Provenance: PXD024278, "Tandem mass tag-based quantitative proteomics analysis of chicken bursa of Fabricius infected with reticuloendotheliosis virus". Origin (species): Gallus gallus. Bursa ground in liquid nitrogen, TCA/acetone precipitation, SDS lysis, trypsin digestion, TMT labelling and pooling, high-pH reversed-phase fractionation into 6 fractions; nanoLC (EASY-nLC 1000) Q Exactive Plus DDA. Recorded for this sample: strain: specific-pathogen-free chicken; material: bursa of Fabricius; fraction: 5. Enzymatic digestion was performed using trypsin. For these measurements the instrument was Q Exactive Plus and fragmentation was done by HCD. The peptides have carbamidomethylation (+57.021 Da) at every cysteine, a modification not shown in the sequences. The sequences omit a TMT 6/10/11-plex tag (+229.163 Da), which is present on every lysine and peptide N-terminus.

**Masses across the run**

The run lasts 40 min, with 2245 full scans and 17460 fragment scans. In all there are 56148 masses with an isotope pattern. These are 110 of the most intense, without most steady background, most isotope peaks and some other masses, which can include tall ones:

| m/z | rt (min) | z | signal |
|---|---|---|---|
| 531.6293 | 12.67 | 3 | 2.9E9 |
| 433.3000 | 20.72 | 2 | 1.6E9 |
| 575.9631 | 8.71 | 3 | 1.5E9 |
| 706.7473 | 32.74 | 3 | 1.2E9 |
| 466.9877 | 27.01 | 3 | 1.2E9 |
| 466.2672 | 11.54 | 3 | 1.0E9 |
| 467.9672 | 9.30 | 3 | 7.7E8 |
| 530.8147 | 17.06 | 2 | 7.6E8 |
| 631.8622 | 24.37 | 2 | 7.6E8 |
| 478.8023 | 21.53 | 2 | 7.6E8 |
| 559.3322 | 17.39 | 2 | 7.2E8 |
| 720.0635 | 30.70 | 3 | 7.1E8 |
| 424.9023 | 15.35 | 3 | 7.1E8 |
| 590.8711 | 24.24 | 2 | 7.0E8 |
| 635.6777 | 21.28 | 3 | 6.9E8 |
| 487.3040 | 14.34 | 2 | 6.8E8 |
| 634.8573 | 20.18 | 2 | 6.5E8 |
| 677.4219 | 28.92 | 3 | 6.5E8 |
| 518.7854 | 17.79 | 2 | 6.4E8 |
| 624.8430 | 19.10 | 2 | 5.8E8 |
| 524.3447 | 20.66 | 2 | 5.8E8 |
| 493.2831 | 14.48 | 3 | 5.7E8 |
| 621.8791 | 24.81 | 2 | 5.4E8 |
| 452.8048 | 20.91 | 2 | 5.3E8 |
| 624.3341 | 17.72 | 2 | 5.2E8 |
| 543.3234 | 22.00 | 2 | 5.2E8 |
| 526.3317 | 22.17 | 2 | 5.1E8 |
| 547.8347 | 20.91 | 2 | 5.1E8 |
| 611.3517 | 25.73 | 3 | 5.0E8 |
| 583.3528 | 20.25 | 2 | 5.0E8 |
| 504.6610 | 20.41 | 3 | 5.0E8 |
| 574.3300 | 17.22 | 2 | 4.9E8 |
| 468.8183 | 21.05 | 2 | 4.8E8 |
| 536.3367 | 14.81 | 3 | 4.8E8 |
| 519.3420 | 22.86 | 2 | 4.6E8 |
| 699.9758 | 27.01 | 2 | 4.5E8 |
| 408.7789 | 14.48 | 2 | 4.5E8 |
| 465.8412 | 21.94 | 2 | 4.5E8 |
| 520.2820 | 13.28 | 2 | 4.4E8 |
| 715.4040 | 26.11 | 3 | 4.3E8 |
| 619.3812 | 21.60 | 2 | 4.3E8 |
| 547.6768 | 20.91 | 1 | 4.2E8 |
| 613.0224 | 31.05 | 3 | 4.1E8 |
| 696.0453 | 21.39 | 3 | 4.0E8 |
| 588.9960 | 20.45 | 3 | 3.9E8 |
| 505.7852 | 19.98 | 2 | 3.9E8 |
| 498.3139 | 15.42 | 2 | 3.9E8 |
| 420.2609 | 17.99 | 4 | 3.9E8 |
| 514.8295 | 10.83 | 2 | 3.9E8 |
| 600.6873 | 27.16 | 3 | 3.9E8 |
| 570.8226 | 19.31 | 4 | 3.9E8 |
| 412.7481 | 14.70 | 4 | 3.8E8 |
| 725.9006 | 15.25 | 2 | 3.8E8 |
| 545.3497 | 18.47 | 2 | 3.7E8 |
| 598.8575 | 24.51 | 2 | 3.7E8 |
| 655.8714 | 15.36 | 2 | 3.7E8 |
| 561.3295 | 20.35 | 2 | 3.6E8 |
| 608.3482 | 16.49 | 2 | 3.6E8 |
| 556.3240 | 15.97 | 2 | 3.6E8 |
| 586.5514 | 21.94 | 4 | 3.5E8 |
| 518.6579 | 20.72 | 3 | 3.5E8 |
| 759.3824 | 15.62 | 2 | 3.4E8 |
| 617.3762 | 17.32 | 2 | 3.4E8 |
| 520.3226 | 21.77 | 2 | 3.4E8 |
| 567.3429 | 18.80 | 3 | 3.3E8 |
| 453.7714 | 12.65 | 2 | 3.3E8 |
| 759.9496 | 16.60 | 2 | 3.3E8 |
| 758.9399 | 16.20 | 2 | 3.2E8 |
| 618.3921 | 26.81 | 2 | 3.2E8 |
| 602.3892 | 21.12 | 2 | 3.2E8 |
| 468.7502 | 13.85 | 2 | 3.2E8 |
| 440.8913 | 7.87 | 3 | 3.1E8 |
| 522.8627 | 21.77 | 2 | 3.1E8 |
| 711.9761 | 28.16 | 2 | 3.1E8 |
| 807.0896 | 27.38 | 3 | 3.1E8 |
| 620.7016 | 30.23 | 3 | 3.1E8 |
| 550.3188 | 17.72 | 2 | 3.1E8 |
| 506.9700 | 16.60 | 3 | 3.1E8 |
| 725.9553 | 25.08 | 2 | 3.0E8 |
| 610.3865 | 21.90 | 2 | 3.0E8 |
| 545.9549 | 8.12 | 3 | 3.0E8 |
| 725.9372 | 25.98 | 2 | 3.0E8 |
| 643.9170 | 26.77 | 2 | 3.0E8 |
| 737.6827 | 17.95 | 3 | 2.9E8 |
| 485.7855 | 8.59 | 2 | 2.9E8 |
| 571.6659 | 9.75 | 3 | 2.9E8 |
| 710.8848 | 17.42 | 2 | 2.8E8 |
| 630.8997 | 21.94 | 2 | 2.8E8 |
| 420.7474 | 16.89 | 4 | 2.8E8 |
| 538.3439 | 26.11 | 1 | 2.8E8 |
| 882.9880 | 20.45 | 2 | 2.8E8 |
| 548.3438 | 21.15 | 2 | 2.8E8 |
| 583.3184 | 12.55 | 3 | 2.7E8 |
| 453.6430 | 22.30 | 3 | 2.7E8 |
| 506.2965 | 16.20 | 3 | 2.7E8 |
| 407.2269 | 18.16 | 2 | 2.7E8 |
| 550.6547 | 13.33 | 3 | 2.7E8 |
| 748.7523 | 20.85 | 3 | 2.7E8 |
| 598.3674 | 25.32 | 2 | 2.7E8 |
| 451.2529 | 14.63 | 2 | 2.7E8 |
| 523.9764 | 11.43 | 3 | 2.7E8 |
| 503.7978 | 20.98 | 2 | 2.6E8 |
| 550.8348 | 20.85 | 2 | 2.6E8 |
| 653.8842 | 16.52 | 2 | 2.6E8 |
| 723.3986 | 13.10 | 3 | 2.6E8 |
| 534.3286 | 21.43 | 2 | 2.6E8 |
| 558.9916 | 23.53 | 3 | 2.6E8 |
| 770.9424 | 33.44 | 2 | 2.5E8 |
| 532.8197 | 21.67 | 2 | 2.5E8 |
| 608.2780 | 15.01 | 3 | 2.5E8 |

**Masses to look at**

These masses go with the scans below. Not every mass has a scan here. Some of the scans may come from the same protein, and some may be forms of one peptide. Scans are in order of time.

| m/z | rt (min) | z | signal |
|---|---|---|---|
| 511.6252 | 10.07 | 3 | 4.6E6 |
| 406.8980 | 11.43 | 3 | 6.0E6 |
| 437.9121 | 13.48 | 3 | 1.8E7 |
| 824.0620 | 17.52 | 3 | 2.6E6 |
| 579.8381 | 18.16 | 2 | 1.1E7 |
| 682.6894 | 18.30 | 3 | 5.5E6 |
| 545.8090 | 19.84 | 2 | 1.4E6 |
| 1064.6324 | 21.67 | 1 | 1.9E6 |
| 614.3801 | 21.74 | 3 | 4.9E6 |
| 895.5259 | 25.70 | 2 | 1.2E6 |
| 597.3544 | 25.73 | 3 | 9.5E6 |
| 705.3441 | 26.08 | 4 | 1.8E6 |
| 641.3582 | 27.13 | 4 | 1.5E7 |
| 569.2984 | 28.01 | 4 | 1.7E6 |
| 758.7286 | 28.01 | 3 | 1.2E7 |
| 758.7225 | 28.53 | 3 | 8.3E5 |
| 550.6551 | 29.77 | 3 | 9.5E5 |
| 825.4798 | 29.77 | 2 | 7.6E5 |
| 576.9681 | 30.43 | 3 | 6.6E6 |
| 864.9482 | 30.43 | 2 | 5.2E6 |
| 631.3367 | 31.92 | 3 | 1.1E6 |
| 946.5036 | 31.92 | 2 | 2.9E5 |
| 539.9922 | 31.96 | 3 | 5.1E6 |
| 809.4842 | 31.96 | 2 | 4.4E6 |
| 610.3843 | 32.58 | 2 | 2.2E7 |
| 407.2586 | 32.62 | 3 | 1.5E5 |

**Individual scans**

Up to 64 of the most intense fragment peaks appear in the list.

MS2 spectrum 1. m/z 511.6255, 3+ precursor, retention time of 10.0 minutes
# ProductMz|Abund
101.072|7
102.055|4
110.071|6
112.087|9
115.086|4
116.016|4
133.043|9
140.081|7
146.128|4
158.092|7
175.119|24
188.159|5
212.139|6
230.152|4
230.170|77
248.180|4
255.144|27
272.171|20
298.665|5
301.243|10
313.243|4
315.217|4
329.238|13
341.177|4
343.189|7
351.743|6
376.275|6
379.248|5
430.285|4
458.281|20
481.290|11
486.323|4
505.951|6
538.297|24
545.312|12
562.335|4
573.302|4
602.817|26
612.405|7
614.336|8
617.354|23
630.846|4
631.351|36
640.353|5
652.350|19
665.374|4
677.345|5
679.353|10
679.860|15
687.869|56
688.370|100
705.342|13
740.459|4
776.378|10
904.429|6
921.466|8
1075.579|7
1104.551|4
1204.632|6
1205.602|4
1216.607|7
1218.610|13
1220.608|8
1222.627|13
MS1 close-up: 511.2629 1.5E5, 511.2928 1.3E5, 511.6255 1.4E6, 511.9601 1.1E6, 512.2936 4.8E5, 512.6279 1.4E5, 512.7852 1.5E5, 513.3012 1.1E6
Top hit: VESCAQKPR, probability 0.99
Marked peaks:
y1	175.119
y2	272.171
y3++	315.217
y4++	379.248
y7	1075.579
y7++	538.297
y8	1204.632
y8++	602.817
b1	329.238
b2	458.281
b3	545.312
b4	705.342
b5	776.378
b6	904.429
b7++	631.351
y1-NH3	158.092
y2-NH3	255.144
y3-NH3	612.405
y4-NH3	740.459
a1	301.243
a2	430.285
a4	677.345
parent-NH3+++	505.951
Q immonium	101.072
E immonium	102.055
R-NH3 immonium	112.087
C(cam) immonium	133.043
whole tag	230.170

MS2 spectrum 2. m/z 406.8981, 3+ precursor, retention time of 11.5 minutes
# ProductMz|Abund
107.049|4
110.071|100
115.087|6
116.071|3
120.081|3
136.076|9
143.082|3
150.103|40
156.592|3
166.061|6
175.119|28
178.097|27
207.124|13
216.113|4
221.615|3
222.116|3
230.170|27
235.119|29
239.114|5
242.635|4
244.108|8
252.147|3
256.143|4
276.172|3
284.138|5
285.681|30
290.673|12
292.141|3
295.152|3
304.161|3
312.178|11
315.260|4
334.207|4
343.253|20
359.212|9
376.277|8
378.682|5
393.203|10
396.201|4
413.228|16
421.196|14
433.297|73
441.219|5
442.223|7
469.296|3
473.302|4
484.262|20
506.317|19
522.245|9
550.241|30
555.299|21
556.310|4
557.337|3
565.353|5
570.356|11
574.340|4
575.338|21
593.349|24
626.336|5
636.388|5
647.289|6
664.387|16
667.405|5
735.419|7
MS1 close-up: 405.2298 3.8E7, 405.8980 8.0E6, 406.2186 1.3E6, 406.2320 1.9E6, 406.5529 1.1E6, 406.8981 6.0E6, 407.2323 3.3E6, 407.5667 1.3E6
Top hit: LYSAAATHR, probability 0.99
Marked peaks:
y1	175.119
y2	312.178
y2++	156.592
y3	413.228
y4	484.262
y4++	242.635
y5	555.299
y6	626.336
b1	343.253
b2	506.317
b3	593.349
b4	664.387
b5	735.419
y2-NH3	295.152
y3-NH3	396.201
b3-H2O	575.338
a1	315.260
a3	565.353
a4	636.388
int(AA-CO)	115.087
int(AA)	143.082
int(TH)	239.114
H immonium	110.071
Y immonium	136.076
whole tag	230.170

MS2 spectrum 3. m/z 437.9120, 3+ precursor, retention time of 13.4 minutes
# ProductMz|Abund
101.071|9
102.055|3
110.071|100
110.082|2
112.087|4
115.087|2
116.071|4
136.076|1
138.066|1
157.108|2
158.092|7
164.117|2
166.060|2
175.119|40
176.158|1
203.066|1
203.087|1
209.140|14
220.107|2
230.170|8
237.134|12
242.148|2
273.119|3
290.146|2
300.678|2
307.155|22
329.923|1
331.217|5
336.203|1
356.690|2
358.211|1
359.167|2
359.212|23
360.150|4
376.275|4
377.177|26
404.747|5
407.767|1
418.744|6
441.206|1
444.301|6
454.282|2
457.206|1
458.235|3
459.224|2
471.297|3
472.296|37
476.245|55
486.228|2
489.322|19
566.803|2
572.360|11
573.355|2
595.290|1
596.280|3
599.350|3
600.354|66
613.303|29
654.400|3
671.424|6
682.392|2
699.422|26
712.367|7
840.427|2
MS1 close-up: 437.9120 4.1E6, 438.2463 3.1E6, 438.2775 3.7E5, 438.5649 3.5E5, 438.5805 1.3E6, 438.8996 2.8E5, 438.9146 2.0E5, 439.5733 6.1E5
Top hit: ELQVHVSDR, probability 0.99
Marked peaks:
y1	175.119
y2	290.146
y3	377.177
y4	476.245
y5	613.303
y5++	307.155
y6	712.367
y6++	356.690
y7	840.427
b1	359.212
b2	472.296
b3	600.354
b4	699.422
b5++	418.744
y1-H2O	157.108
y1-NH3	158.092
y2-NH3	273.119
y3-H2O	359.167
y3-NH3	360.150
y4-H2O	458.235
y4-NH3	459.224
y5-H2O	595.290
y5-NH3	596.280
b2-H2O	454.282
b4-NH3	682.392
a1	331.217
a2	444.301
a3	572.360
a4	671.424
int(SD)	203.066
int(VH-CO)	209.140
int(VH)	237.134
int(LQ)	242.148
int(VHV)	336.203
Q immonium	101.071
E immonium	102.055
H immonium	110.071
R-NH3 immonium	112.087
whole tag	230.170

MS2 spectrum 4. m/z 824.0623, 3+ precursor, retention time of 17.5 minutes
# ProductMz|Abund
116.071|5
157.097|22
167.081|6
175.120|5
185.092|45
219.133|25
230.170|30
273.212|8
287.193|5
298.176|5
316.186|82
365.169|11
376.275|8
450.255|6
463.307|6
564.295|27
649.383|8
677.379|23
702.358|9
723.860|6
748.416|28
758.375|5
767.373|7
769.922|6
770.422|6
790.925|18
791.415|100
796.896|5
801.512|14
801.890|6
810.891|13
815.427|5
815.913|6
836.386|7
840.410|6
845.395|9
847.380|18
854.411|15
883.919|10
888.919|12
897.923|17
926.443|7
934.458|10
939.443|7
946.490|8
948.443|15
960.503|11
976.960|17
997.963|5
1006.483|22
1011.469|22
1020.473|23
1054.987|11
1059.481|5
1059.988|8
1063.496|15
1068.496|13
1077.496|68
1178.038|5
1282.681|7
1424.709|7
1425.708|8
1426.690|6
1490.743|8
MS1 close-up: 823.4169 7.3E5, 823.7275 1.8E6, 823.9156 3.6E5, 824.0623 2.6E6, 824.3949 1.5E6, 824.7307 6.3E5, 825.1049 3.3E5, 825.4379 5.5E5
Top hit: GYNIAPDREGGSSSSSTGSNPSI at M+1, probability 0.99
Marked peaks:
y2	219.133
y3	316.186
b1	287.193
b2	450.255
b3	564.295
b4	677.379
b5	748.416
b7	960.503
b12++	723.860
b13++	767.373
b14++	810.891
b15++	854.411
b16++	897.923
b17++	948.443
b18++	976.960
b19++	1020.473
b20++	1077.496
y3-H2O	298.176
b13-H2O++	758.375
b14-H2O++	801.890
b15-H2O++	845.395
b16-H2O++	888.919
b17-H2O++	939.443
b19-H2O++	1011.469
b20-H2O++	1068.496
a4	649.383
int(PS-CO)	157.097
int(PS-H2O)	167.081
int(PS)	185.092
whole tag	230.170

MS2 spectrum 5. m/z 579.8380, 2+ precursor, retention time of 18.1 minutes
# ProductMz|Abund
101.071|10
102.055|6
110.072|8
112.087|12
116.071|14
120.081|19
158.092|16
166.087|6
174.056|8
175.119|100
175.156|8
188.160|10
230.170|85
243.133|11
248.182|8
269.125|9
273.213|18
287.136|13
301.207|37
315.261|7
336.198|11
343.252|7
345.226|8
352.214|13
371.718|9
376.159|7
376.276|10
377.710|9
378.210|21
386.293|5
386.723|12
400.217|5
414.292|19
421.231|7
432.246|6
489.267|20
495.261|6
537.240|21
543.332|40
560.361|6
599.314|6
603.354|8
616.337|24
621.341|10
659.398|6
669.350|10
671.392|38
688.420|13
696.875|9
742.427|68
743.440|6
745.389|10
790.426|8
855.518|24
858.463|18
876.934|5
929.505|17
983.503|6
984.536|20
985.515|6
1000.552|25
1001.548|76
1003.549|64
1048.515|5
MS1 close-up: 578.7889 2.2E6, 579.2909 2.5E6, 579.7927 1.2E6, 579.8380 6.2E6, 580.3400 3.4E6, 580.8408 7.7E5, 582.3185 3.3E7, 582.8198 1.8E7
Top hit: ALEQALER, probability 0.99
Marked peaks:
y1	175.119
y5	616.337
y6	745.389
y7	858.463
b1	301.207
b2	414.292
b3	543.332
b4	671.392
b5	742.427
b6	855.518
y1-NH3	158.092
y2-NH3	287.136
y3-NH3	400.217
y5-NH3	599.314
y7-NH3++	421.231
a1	273.213
a2	386.293
Q immonium	101.071
E immonium	102.055
R-NH3 immonium	112.087
whole tag	230.170

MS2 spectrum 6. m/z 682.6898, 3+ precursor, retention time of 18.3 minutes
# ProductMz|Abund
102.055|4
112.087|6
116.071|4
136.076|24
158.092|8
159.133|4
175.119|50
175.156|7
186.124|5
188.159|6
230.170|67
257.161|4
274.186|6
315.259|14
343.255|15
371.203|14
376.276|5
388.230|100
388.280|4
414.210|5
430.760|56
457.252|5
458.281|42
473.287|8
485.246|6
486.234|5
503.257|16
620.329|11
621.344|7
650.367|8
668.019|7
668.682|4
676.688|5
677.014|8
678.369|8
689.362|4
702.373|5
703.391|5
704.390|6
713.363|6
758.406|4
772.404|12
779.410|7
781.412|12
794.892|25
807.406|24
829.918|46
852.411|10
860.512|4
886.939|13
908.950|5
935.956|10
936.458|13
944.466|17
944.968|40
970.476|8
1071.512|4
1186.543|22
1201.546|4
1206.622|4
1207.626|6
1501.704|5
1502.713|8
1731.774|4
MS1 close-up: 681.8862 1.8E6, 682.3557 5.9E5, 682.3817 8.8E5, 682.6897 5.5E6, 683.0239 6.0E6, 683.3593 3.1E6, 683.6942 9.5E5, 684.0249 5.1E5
Top hit: LDYGEYTDKN[Deamidated]NVR, probability 0.99
Marked peaks:
y1	175.119
y2	274.186
y3	388.230
y4	503.257
y5	860.512
y5++	430.760
y8++	620.329
y10++	713.363
y11++	794.892
y12++	852.411
b1	343.255
b2	458.281
b3	621.344
b4	678.369
b5	807.406
b6	970.476
b7	1071.512
b8	1186.543
b9++	772.404
b10++	829.918
b11++	886.939
y1-NH3	158.092
y2-NH3	257.161
y3-NH3	371.203
y4-H2O	485.246
y4-NH3	486.234
a1	315.259
a4	650.367
a5	779.410
parent-H2O+++	676.688
parent-NH3+++	677.014
int(TDKN[Deamidated])	689.362
E immonium	102.055
R-NH3 immonium	112.087
Y immonium	136.076
whole tag	230.170

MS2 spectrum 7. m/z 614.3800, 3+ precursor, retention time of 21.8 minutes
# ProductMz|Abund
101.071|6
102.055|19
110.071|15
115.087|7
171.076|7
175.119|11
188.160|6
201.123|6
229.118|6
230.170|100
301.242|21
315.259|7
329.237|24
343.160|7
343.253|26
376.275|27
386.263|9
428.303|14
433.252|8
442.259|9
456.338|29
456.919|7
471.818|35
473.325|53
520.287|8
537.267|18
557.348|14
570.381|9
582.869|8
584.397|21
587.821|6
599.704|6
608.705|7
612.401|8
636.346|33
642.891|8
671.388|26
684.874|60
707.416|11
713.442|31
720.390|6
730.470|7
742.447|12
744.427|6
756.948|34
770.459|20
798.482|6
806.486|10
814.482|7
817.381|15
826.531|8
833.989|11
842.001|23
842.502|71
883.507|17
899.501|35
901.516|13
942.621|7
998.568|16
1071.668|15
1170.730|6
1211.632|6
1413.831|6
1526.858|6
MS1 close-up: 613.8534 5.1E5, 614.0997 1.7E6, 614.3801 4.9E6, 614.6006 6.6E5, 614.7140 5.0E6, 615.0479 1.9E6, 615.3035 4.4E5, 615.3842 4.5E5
Top hit: VVENVEVITRPK, probability 0.99
Marked peaks:
y1	376.275
y2	473.325
y4	730.470
y6	942.621
y6++	471.818
y7	1071.668
y8	1170.730
y9++	642.891
y10	1413.831
y10++	707.416
y11++	756.948
b1	329.237
b2	428.303
b3	557.348
b4	671.388
b5	770.459
b6	899.501
b7	998.568
y3-NH3	612.401
y4-NH3	713.442
y5-NH3	826.531
a1	301.242
parent-NH3+++	608.705
int(VEN)	343.160
E immonium	102.055
whole tag	230.170

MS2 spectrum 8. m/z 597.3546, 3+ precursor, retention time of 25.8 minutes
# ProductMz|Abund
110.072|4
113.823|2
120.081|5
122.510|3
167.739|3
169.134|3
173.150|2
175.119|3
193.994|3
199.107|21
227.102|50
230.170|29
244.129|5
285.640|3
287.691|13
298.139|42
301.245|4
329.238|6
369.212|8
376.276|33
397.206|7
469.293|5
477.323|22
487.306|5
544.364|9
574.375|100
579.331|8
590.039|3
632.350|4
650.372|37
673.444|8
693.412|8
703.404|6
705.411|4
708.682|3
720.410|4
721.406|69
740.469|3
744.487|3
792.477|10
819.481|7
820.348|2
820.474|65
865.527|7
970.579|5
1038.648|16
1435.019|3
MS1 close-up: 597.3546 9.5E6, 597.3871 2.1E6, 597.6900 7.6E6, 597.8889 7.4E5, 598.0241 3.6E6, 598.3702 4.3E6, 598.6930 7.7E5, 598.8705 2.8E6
Top hit: TFTAAVPEAVPTK, probability 0.99
Marked peaks:
y1	376.276
y2	477.323
y3	574.375
y3++	287.691
y4	673.444
y5	744.487
y7	970.579
b3	579.331
b4	650.372
b5	721.406
b6	820.474
b5-H2O	703.404
a5	693.412
a6	792.477
int(PT)	199.107
int(PE)	227.102
int(TAA)	244.129
int(PEA)	298.139
int(AVPT)	369.212
int(AVPE)	397.206
F immonium	120.081
whole tag	230.170

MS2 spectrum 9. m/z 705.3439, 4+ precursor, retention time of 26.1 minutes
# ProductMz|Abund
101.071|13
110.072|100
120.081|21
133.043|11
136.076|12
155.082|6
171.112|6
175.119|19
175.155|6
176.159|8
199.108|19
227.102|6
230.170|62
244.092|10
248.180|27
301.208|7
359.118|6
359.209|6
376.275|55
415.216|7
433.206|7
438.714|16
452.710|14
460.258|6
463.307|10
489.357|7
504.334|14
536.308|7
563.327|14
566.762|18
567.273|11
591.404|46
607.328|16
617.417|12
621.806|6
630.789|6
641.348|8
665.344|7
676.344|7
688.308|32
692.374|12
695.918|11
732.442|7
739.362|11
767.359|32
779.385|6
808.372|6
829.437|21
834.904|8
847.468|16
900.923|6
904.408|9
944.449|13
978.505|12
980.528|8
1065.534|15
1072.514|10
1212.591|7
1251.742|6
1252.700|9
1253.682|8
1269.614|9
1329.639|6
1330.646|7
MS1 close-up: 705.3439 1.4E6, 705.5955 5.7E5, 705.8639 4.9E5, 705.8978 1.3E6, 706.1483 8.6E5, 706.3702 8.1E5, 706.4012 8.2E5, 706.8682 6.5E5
Top hit: ETFCHLDQDISGLQDHEFQIR at M+1, probability 0.99
Marked peaks:
y1	175.119
y4	563.327
y5	692.374
y6	829.437
y6++	415.216
y7	944.449
y8	1072.514
y10++	621.806
y11	1329.639
y11++	665.344
y13++	779.385
y15++	900.923
b1	359.209
b2	460.258
b3	607.328
b4	767.359
b5	904.408
b5++	452.710
b7++	566.762
b8++	630.789
b9++	688.308
y14-NH3++	834.904
b12-NH3++	808.372
a4	739.362
int(GL)	171.112
int(DQ)	244.092
int(DQD)	359.118
Q immonium	101.071
H immonium	110.072
F immonium	120.081
C(cam) immonium	133.043
whole tag	230.170
y11 isotope	1330.646

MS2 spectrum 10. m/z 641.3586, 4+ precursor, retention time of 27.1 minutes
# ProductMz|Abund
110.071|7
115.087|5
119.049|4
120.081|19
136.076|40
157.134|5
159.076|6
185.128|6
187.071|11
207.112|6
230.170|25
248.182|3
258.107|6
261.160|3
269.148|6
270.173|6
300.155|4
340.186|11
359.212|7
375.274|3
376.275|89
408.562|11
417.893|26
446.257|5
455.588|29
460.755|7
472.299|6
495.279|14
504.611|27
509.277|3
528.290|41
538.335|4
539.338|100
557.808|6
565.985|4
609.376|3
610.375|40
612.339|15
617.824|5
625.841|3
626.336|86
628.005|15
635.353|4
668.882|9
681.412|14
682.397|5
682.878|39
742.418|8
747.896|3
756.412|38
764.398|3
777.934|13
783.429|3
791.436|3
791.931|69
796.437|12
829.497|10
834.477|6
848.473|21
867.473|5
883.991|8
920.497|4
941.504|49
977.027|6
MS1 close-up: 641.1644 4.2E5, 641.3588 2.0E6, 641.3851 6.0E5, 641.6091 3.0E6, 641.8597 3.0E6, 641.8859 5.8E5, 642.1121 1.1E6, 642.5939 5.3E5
Top hit: ELYERPPHLFALADAAYK, probability 0.50; ELYERPPHLFAIADAAYK, probability 0.50
Marked peaks (top candidate):
y1	376.275
y2	539.338
y2++	270.173
y3	610.375
y4	681.412
y5	796.437
y6	867.473
b1	359.212
b2	472.299
b3	635.353
b4	764.398
b5	920.497
b5++	460.755
b6++	509.277
b7++	557.808
b8++	626.336
b8+++	417.893
b9++	682.878
b9+++	455.588
b10++	756.412
b10+++	504.611
b11++	791.931
b11+++	528.290
b12++	848.473
b12+++	565.985
b13++	883.991
b14++	941.504
b14+++	628.005
b15++	977.027
b8-NH3++	617.824
b10-NH3++	747.896
int(AL-CO)	157.134
int(AD-CO)	159.076
int(AL)	185.128
int(AD)	187.071
int(ADA)	258.107
int(LF)	261.160
int(LAD)	300.155
H immonium	110.071
F immonium	120.081
Y immonium	136.076
whole tag	230.170

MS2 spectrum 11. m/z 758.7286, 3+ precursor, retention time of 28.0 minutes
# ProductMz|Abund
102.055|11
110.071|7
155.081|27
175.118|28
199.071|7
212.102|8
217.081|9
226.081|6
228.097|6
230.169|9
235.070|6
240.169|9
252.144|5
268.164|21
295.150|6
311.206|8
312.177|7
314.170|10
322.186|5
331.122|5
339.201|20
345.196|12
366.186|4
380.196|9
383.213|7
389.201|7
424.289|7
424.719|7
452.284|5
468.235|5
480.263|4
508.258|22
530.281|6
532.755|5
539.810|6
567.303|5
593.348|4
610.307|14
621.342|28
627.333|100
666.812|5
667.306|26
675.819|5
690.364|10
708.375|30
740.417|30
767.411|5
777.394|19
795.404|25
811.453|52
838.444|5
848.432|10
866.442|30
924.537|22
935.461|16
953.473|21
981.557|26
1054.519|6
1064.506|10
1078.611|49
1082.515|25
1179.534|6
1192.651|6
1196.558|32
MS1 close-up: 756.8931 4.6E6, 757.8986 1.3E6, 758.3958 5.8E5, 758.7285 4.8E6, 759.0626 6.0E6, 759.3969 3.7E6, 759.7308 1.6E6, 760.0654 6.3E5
Top hit: DYLSSASENPGLALPFAHR, probability 0.99
Marked peaks:
y1	175.118
y2	312.177
y3	383.213
y4	530.281
y5	627.333
y5++	314.170
y6	740.417
y7	811.453
y8	924.537
y9	981.557
y10	1078.611
y10++	539.810
y11	1192.651
b1	345.196
b2	508.258
b3	621.342
b4	708.375
b5	795.404
b6	866.442
b7	953.473
b8	1082.515
b9	1196.558
y2-NH3	295.150
y3-NH3	366.186
y5-NH3	610.307
b4-H2O	690.364
b5-H2O	777.394
b6-H2O	848.432
b7-H2O	935.461
b8-H2O	1064.506
b9-NH3	1179.534
a2	480.263
a3	593.348
a5	767.411
a6	838.444
a8	1054.519
int(PG)	155.081
int(SE-H2O)	199.071
int(NP)	212.102
int(SE)	217.081
int(PGL)	268.164
int(SEN)	331.122
int(PGLA)	339.201
int(PGLAL)	452.284
E immonium	102.055
H immonium	110.071
whole tag	230.169

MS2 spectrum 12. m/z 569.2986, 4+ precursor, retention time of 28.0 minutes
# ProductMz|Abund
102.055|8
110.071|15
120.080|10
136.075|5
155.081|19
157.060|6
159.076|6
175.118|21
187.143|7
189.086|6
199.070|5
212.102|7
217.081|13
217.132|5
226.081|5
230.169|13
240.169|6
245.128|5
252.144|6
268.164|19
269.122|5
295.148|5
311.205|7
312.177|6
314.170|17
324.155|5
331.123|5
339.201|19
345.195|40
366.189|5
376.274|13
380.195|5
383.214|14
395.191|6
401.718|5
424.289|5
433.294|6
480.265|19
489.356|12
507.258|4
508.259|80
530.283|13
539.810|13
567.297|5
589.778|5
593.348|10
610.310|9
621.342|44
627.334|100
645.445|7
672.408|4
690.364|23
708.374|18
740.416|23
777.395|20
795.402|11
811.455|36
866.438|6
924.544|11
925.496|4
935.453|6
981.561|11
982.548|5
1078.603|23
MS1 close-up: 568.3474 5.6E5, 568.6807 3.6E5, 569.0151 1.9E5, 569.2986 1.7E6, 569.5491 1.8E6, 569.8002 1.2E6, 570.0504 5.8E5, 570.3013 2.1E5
Same neutral mass as scan 11, in a different charge state and at about the same time. The peaks in common include that scan's y5, y5++, y6, y7, y8, y9, y10 and y10++.
Top hit: DYLSSASENPGLALPFAHR, probability 0.99
Marked peaks:
y1	175.118
y2	312.177
y3	383.214
y4	530.283
y5	627.334
y5++	314.170
y6	740.416
y7	811.455
y8	924.544
y9	981.561
y10	1078.603
y10++	539.810
b1	345.195
b2	508.259
b3	621.342
b4	708.374
b5	795.402
b6	866.438
y2-NH3	295.148
y3-NH3	366.189
y5-NH3	610.310
b4-H2O	690.364
b5-H2O	777.395
a2	480.265
a3	593.348
int(PG)	155.081
int(SA)	159.076
int(SE-CO)	189.086
int(SE-H2O)	199.070
int(NP)	212.102
int(SE)	217.081
int(PF-CO)	217.132
int(PF)	245.128
int(PGL)	268.164
int(NPG)	269.122
int(SEN)	331.123
int(PGLA)	339.201
E immonium	102.055
H immonium	110.071
F immonium	120.080
Y immonium	136.075
whole tag	230.169

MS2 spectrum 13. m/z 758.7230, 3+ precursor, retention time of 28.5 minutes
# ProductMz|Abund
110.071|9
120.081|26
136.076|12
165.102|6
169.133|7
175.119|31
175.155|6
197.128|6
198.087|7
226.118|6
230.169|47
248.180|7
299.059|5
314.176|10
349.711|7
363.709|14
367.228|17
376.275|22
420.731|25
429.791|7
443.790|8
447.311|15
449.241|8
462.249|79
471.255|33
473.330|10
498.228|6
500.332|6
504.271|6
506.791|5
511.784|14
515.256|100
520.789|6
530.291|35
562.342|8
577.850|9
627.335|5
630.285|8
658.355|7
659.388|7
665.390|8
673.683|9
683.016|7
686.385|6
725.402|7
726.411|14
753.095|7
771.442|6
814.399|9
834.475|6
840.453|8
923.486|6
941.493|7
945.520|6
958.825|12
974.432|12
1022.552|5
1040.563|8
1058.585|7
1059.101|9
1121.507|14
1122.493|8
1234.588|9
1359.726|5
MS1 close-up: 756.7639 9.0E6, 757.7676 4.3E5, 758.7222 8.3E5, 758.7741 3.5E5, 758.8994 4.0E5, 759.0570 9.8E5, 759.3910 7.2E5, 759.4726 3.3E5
Top hit: HYPVNTVIFCALDPQDR, probability 0.99
Marked peaks:
y1	175.119
y4	515.256
y5	630.285
y7	814.399
y8	974.432
y9	1121.507
y10	1234.588
b1	367.228
b2	530.291
b3++	314.176
b4	726.411
b4++	363.709
b5	840.453
b5++	420.731
b6	941.493
b6++	471.255
b7	1040.563
b7++	520.789
y4-NH3	498.228
b6-H2O	923.486
b6-H2O++	462.249
b7-H2O	1022.552
b7-H2O++	511.784
int(PV-CO)	169.133
int(PV)	197.128
int(PQ)	226.118
H immonium	110.071
F immonium	120.081
Y immonium	136.076
whole tag	230.169

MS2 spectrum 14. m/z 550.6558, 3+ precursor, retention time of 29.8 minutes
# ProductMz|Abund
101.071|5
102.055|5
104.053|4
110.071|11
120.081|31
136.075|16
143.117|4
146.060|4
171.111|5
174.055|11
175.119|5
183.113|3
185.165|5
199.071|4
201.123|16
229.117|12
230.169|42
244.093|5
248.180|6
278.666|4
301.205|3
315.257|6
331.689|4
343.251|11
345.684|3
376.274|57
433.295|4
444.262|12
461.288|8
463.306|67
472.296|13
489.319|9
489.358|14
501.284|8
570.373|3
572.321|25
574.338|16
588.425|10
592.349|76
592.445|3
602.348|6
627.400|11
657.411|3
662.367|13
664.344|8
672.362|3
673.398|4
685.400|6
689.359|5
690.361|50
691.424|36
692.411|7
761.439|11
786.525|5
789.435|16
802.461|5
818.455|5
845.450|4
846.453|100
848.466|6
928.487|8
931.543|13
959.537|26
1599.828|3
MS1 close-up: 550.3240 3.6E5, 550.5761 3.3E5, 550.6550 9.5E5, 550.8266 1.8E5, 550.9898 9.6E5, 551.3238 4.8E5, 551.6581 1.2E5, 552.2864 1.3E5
Top hit: LEW[Dioxidation]VGLVESK, probability 0.90
Marked peaks:
y1	376.274
y2	463.306
y3	592.349
y4	691.424
b1	343.251
b2	472.296
b3	690.361
b4	789.435
b5	846.453
b6	959.537
y3-H2O	574.338
a1	315.257
a3	662.367
a4	761.439
a5	818.455
a6	931.543
int(GL-CO)	143.117
int(GL)	171.111
int(VE-CO)	201.123
int(VE)	229.117
E immonium	102.055
whole tag	230.169

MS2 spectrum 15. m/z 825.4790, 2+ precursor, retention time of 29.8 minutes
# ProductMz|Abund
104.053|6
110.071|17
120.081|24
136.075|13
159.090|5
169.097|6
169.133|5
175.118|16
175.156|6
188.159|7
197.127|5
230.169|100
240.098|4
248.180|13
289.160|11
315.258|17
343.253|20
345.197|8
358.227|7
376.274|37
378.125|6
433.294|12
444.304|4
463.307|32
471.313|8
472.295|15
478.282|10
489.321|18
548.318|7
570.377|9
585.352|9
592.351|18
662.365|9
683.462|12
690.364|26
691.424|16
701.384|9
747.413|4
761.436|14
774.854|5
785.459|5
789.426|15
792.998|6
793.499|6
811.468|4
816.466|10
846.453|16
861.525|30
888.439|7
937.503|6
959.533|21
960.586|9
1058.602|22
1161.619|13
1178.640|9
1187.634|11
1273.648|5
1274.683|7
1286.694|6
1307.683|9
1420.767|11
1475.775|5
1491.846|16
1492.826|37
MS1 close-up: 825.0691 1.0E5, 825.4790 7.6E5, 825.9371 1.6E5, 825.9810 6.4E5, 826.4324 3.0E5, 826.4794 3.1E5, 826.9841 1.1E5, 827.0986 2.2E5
The same neutral mass as scan 14, at another charge and at about the same time. The peaks in common include scan 14's b3, b4, b5, b6, y1, y2, y3 and y4.
Top hit: LEW[Dioxidation]VGLVESK, probability 0.90
Marked peaks:
y1	376.274
y2	463.307
y3	592.351
y4	691.424
y6	861.525
y7	960.586
y8	1178.640
y9	1307.683
b1	343.253
b2	472.295
b3	690.364
b4	789.426
b5	846.453
b6	959.533
b7	1058.602
b8	1187.634
b9	1274.683
y8-NH3	1161.619
a1	315.258
a2	444.304
a3	662.365
a4	761.436
parent-H2O++	816.466
W immonium	159.090
whole tag	230.169

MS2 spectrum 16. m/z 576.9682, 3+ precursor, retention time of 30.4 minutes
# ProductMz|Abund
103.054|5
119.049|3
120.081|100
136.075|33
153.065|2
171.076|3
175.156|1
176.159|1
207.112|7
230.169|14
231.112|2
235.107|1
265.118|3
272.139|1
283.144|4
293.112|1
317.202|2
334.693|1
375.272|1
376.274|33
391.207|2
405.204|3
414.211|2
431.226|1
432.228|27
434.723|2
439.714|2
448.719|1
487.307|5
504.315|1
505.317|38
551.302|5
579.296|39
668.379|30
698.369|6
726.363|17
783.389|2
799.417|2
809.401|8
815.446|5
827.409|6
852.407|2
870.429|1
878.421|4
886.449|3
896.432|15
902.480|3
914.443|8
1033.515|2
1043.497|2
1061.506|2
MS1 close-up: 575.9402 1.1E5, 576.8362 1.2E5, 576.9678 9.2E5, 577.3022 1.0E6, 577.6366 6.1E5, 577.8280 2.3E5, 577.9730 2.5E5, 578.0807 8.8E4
Top hit: SDFFTSFYEK, probability 0.99
Marked peaks:
y1	376.274
y2	505.317
y3	668.379
y3++	334.693
y4	815.446
y5	902.480
b1	317.202
b2	432.228
b3	579.296
b4	726.363
b5	827.409
b6	914.443
b7	1061.506
y2-H2O	487.307
b5-H2O	809.401
b6-H2O	896.432
b7-H2O	1043.497
a3	551.302
a4	698.369
a5	799.417
a6	886.449
a7	1033.515
int(SF-CO)	207.112
int(SF)	235.107
int(YE-CO)	265.118
int(YE)	293.112
F immonium	120.081
Y immonium	136.075
whole tag	230.169

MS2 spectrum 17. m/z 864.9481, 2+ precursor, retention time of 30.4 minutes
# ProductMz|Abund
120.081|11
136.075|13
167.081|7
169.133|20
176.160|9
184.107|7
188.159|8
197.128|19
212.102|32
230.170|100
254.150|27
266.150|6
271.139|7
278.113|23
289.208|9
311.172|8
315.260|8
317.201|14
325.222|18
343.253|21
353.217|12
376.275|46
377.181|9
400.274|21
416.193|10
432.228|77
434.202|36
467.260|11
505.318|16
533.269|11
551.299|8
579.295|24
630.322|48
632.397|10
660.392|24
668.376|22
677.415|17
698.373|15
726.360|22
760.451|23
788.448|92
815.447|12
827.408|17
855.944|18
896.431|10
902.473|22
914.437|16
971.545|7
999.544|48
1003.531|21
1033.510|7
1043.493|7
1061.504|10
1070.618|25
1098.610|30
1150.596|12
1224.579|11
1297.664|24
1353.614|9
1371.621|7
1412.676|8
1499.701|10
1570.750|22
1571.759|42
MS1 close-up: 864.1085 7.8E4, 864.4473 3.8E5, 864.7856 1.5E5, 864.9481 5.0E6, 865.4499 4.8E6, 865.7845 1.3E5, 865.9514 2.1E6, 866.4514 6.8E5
Same neutral mass as scan 16, in a different charge state and at about the same time. The peaks in common include scan 16's b5, b6, b7, y1, y2, y3, y4 and y5.
Top hit: SDFFTSFYEK, probability 0.99
Marked peaks:
y1	376.275
y2	505.318
y3	668.376
y4	815.447
y5	902.473
y6	1003.531
y7	1150.596
y8	1297.664
y9	1412.676
b1	317.201
b2	432.228
b3	579.295
b4	726.360
b5	827.408
b6	914.437
b7	1061.504
b8	1224.579
b9	1353.614
b6-H2O	896.431
b7-H2O	1043.493
a1	289.208
a3	551.299
a4	698.373
a7	1033.510
parent-H2O++	855.944
F immonium	120.081
Y immonium	136.075
whole tag	230.170

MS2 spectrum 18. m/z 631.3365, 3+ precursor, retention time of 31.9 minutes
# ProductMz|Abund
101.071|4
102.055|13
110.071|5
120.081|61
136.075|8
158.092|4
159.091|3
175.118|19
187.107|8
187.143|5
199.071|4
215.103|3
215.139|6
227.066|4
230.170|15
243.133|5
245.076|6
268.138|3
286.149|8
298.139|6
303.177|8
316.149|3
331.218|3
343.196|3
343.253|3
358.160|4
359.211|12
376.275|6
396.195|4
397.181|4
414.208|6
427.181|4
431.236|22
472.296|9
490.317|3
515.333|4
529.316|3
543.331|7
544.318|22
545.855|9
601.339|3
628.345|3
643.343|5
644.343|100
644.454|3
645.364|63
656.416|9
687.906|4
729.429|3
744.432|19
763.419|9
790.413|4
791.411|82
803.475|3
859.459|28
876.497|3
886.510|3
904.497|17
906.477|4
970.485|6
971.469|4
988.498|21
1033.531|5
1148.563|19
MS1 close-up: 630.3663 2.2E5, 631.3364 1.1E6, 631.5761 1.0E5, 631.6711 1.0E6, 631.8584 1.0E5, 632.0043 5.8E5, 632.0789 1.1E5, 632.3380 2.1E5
Top hit: EIGDFLEDVTLQQR, probability 0.99
Marked peaks:
y1	175.118
y2	303.177
y3	431.236
y4	544.318
y5	645.364
y6	744.432
y7	859.459
y8	988.498
b1	359.211
b2	472.296
b3	529.316
b4	644.343
b5	791.411
b6	904.497
b7	1033.531
b8	1148.563
y1-NH3	158.092
y2-NH3	286.149
y3-NH3	414.208
y5-NH3	628.345
y8-H2O	970.485
y8-NH3	971.469
a1	331.218
a5	763.419
a6	876.497
int(DV-CO)	187.107
int(TL-CO)	187.143
int(DV)	215.103
int(TL)	215.139
int(ED-H2O)	227.066
int(LE)	243.133
int(ED)	245.076
int(DVT-H2O)	298.139
int(DVT)	316.149
int(TLQ)	343.196
int(LED)	358.160
Q immonium	101.071
E immonium	102.055
F immonium	120.081
whole tag	230.170

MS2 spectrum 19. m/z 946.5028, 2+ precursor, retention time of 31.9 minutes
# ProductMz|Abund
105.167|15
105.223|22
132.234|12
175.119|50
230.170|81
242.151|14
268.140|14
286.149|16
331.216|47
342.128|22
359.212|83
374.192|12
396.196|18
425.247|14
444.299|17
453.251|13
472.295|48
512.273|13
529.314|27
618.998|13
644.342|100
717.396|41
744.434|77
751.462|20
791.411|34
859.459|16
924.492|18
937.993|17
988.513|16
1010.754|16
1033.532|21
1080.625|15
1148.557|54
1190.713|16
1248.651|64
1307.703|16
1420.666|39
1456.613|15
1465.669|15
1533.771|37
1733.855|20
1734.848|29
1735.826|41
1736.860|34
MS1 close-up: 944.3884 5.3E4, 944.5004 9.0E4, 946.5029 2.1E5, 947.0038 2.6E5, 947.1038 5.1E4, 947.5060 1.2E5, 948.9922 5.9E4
The same neutral mass as scan 18, in a different charge state and at about the same time. Recurring here: that scan's b4, b5, b7, b8, y1, y6, y7 and y8.
Top hit: EIGDFLEDVTLQQR, probability 0.99
Marked peaks:
y1	175.119
y6	744.434
y7	859.459
y8	988.513
y10	1248.651
y13	1533.771
b1	359.212
b2	472.295
b3	529.314
b4	644.342
b5	791.411
b7	1033.532
b8	1148.557
y2-NH3	286.149
a1	331.216
a2	444.299
parent-NH3++	937.993
int(LQ)	242.151
whole tag	230.170

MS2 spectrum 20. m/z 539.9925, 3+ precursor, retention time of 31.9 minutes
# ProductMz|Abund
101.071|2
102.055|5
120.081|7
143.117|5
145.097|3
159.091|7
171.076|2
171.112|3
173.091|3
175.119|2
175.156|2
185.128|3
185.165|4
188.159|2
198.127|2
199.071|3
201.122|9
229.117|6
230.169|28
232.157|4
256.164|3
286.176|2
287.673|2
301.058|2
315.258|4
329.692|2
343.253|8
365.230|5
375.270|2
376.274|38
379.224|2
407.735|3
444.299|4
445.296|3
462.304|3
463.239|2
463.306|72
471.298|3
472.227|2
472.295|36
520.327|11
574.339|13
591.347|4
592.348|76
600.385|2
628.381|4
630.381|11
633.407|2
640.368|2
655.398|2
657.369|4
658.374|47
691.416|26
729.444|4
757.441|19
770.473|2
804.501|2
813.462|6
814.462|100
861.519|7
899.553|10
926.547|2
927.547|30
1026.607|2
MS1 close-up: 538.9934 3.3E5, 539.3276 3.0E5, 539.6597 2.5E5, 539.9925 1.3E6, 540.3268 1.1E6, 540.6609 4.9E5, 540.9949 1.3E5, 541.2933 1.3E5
Relative to scan 15, the neutral mass is about 31.99 Da lighter. Recurring here: scan 15's b1, b2, y1, y2, y3, y4 and y6. Moved by the same mass: scan 15's b3 to 658.374, b4 to 757.441, b5 to 814.462, b6 to 927.547, b7 to 1026.607.
Top hit: LEWVGLVESK, probability 0.99
Marked peaks:
y1	376.274
y2	463.306
y2++	232.157
y3	592.348
y4	691.416
y5	804.501
y6	861.519
b1	343.253
b2	472.295
b3	658.374
b4	757.441
b5	814.462
b6	927.547
b7	1026.607
y2-H2O	445.296
y3-H2O	574.339
y3-H2O++	287.673
b3-H2O	640.368
a1	315.258
a2	444.299
a3	630.381
a4	729.444
a6	899.553
int(GL-CO)	143.117
int(GL)	171.112
int(VE-CO)	201.122
int(VE)	229.117
E immonium	102.055
W immonium	159.091
whole tag	230.169

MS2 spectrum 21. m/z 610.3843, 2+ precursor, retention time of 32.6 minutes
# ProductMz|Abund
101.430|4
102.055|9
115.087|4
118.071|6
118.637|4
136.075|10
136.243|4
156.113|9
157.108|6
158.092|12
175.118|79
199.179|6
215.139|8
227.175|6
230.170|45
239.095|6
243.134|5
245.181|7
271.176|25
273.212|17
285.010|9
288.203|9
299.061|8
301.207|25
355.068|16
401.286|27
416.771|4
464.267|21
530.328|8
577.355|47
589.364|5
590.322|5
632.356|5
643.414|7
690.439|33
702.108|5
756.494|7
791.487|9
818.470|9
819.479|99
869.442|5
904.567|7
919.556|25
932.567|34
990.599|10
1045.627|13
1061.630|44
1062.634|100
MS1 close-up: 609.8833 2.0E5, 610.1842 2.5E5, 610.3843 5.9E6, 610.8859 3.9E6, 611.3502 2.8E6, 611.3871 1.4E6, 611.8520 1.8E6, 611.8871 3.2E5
Top hit: AYLLELIR, probability 0.99
Marked peaks:
y1	175.118
y2	288.203
y3	401.286
y4	530.328
y5	643.414
y6	756.494
y7	919.556
b1	301.207
b2	464.267
b3	577.355
b4	690.439
b5	819.479
b6	932.567
y1-H2O	157.108
y1-NH3	158.092
y2-NH3	271.176
a1	273.212
a5	791.487
a6	904.567
int(LL-CO)	199.179
int(LE-CO)	215.139
int(LL)	227.175
int(LE)	243.134
E immonium	102.055
Y immonium	136.075
whole tag	230.170

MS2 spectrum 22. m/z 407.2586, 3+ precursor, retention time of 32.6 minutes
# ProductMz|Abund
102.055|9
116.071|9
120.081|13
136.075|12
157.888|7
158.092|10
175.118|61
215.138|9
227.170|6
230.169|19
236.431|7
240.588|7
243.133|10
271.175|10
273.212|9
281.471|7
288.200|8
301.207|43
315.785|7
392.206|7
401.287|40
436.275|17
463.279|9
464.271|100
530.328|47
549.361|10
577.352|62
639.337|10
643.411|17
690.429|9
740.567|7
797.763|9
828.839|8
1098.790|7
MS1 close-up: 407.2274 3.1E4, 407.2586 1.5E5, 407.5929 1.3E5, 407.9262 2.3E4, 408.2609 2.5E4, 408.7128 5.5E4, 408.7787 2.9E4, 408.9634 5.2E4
The same neutral mass as scan 21, in a different charge state and at about the same time. The peaks in common include scan 21's b2, b3, b4, y1, y2, y3, y4 and y5.
Top hit: AYLLELIR, probability 0.99
Marked peaks:
y1	175.118
y2	288.200
y3	401.287
y4	530.328
y5	643.411
b1	301.207
b2	464.271
b3	577.352
b4	690.429
y1-NH3	158.092
y2-NH3	271.175
a1	273.212
a2	436.275
a3	549.361
int(LE-CO)	215.138
int(LE)	243.133
E immonium	102.055
Y immonium	136.075
whole tag	230.169

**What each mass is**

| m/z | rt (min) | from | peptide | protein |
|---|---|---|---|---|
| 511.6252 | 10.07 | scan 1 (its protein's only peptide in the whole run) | VESCAQKPR | K-CAM (rests on one peptide) |
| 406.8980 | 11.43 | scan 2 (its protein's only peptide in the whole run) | LYSAAATHR | ATL1 (rests on one peptide) |
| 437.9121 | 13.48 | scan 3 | ELQVHVSDR | MYO1G |
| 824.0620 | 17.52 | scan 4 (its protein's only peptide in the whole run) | GYNIAPDREGGSSSSSTGSNPSI at M+1 | a variant or close relative of B-FIV (rests on one peptide) |
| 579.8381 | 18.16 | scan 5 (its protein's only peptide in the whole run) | ALEQALER | ANPEP (rests on one peptide) |
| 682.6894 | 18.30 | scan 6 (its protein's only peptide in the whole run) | LDYGEYTDKN[Deamidated]NVR | SSBP1 (rests on one peptide) |
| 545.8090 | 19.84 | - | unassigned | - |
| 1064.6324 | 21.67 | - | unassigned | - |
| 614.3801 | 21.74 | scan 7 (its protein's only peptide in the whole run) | VVENVEVITRPK | ACTR8 (rests on one peptide) |
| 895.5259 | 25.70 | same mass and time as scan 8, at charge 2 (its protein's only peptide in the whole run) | TFTAAVPEAVPTK | B-FIV (rests on one peptide) |
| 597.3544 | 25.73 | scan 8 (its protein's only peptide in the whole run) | TFTAAVPEAVPTK | B-FIV (rests on one peptide) |
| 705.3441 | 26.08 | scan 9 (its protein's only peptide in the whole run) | ETFCHLDQDISGLQDHEFQIR at M+1 | ACTR8 (rests on one peptide) |
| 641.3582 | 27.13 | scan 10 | ELYERPPHLFALADAAYK (I or L uncertain) | MYO1G |
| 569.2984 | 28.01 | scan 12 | DYLSSASENPGLALPFAHR | MYO1G |
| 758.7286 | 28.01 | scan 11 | DYLSSASENPGLALPFAHR | MYO1G |
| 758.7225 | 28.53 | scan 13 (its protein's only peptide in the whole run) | HYPVNTVIFCALDPQDR | TNS3 (rests on one peptide) |
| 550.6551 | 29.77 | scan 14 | LEW[Dioxidation]VGLVESK | polynucleotide adenylyltransferase (O73841) |
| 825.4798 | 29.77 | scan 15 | LEW[Dioxidation]VGLVESK | polynucleotide adenylyltransferase (O73841) |
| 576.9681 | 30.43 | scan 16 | SDFFTSFYEK | polynucleotide adenylyltransferase (O73841) |
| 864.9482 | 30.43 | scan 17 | SDFFTSFYEK | polynucleotide adenylyltransferase (O73841) |
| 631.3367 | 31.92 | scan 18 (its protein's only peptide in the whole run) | EIGDFLEDVTLQQR | GLTSCR2 (rests on one peptide) |
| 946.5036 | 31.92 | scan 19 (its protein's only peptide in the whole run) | EIGDFLEDVTLQQR | GLTSCR2 (rests on one peptide) |
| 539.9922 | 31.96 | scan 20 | LEWVGLVESK | polynucleotide adenylyltransferase (O73841) |
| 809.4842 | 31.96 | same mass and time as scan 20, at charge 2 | LEWVGLVESK | polynucleotide adenylyltransferase (O73841) |
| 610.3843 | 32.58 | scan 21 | AYLLELIR | MYO1G |
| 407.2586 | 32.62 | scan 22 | AYLLELIR | MYO1G |

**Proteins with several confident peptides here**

- Scans 3, 10, 11, 12, 21 and 22: 4 peptides of Unconventional myosin-Ig (MYO1G, Q5ZMC2). These scans cover residues 70-87, 739-746, 827-845 and 960-968 of its 1007 residues.
- Scans 4 and 8: 2 peptides of MHC class I glycoprotein (B-FIV, O46788) or of its close relatives.
- Scans 7 and 9: 2 peptides of Actin-related protein 8 (ACTR8, A0A8V1AHY0). These scans cover residues 381-401 and 599-610 of its 657 residues.
- Scans 14, 15, 16, 17 and 20: 2 peptides of polynucleotide adenylyltransferase (O73841). These scans cover residues 9-18 and 270-279 of its 621 residues.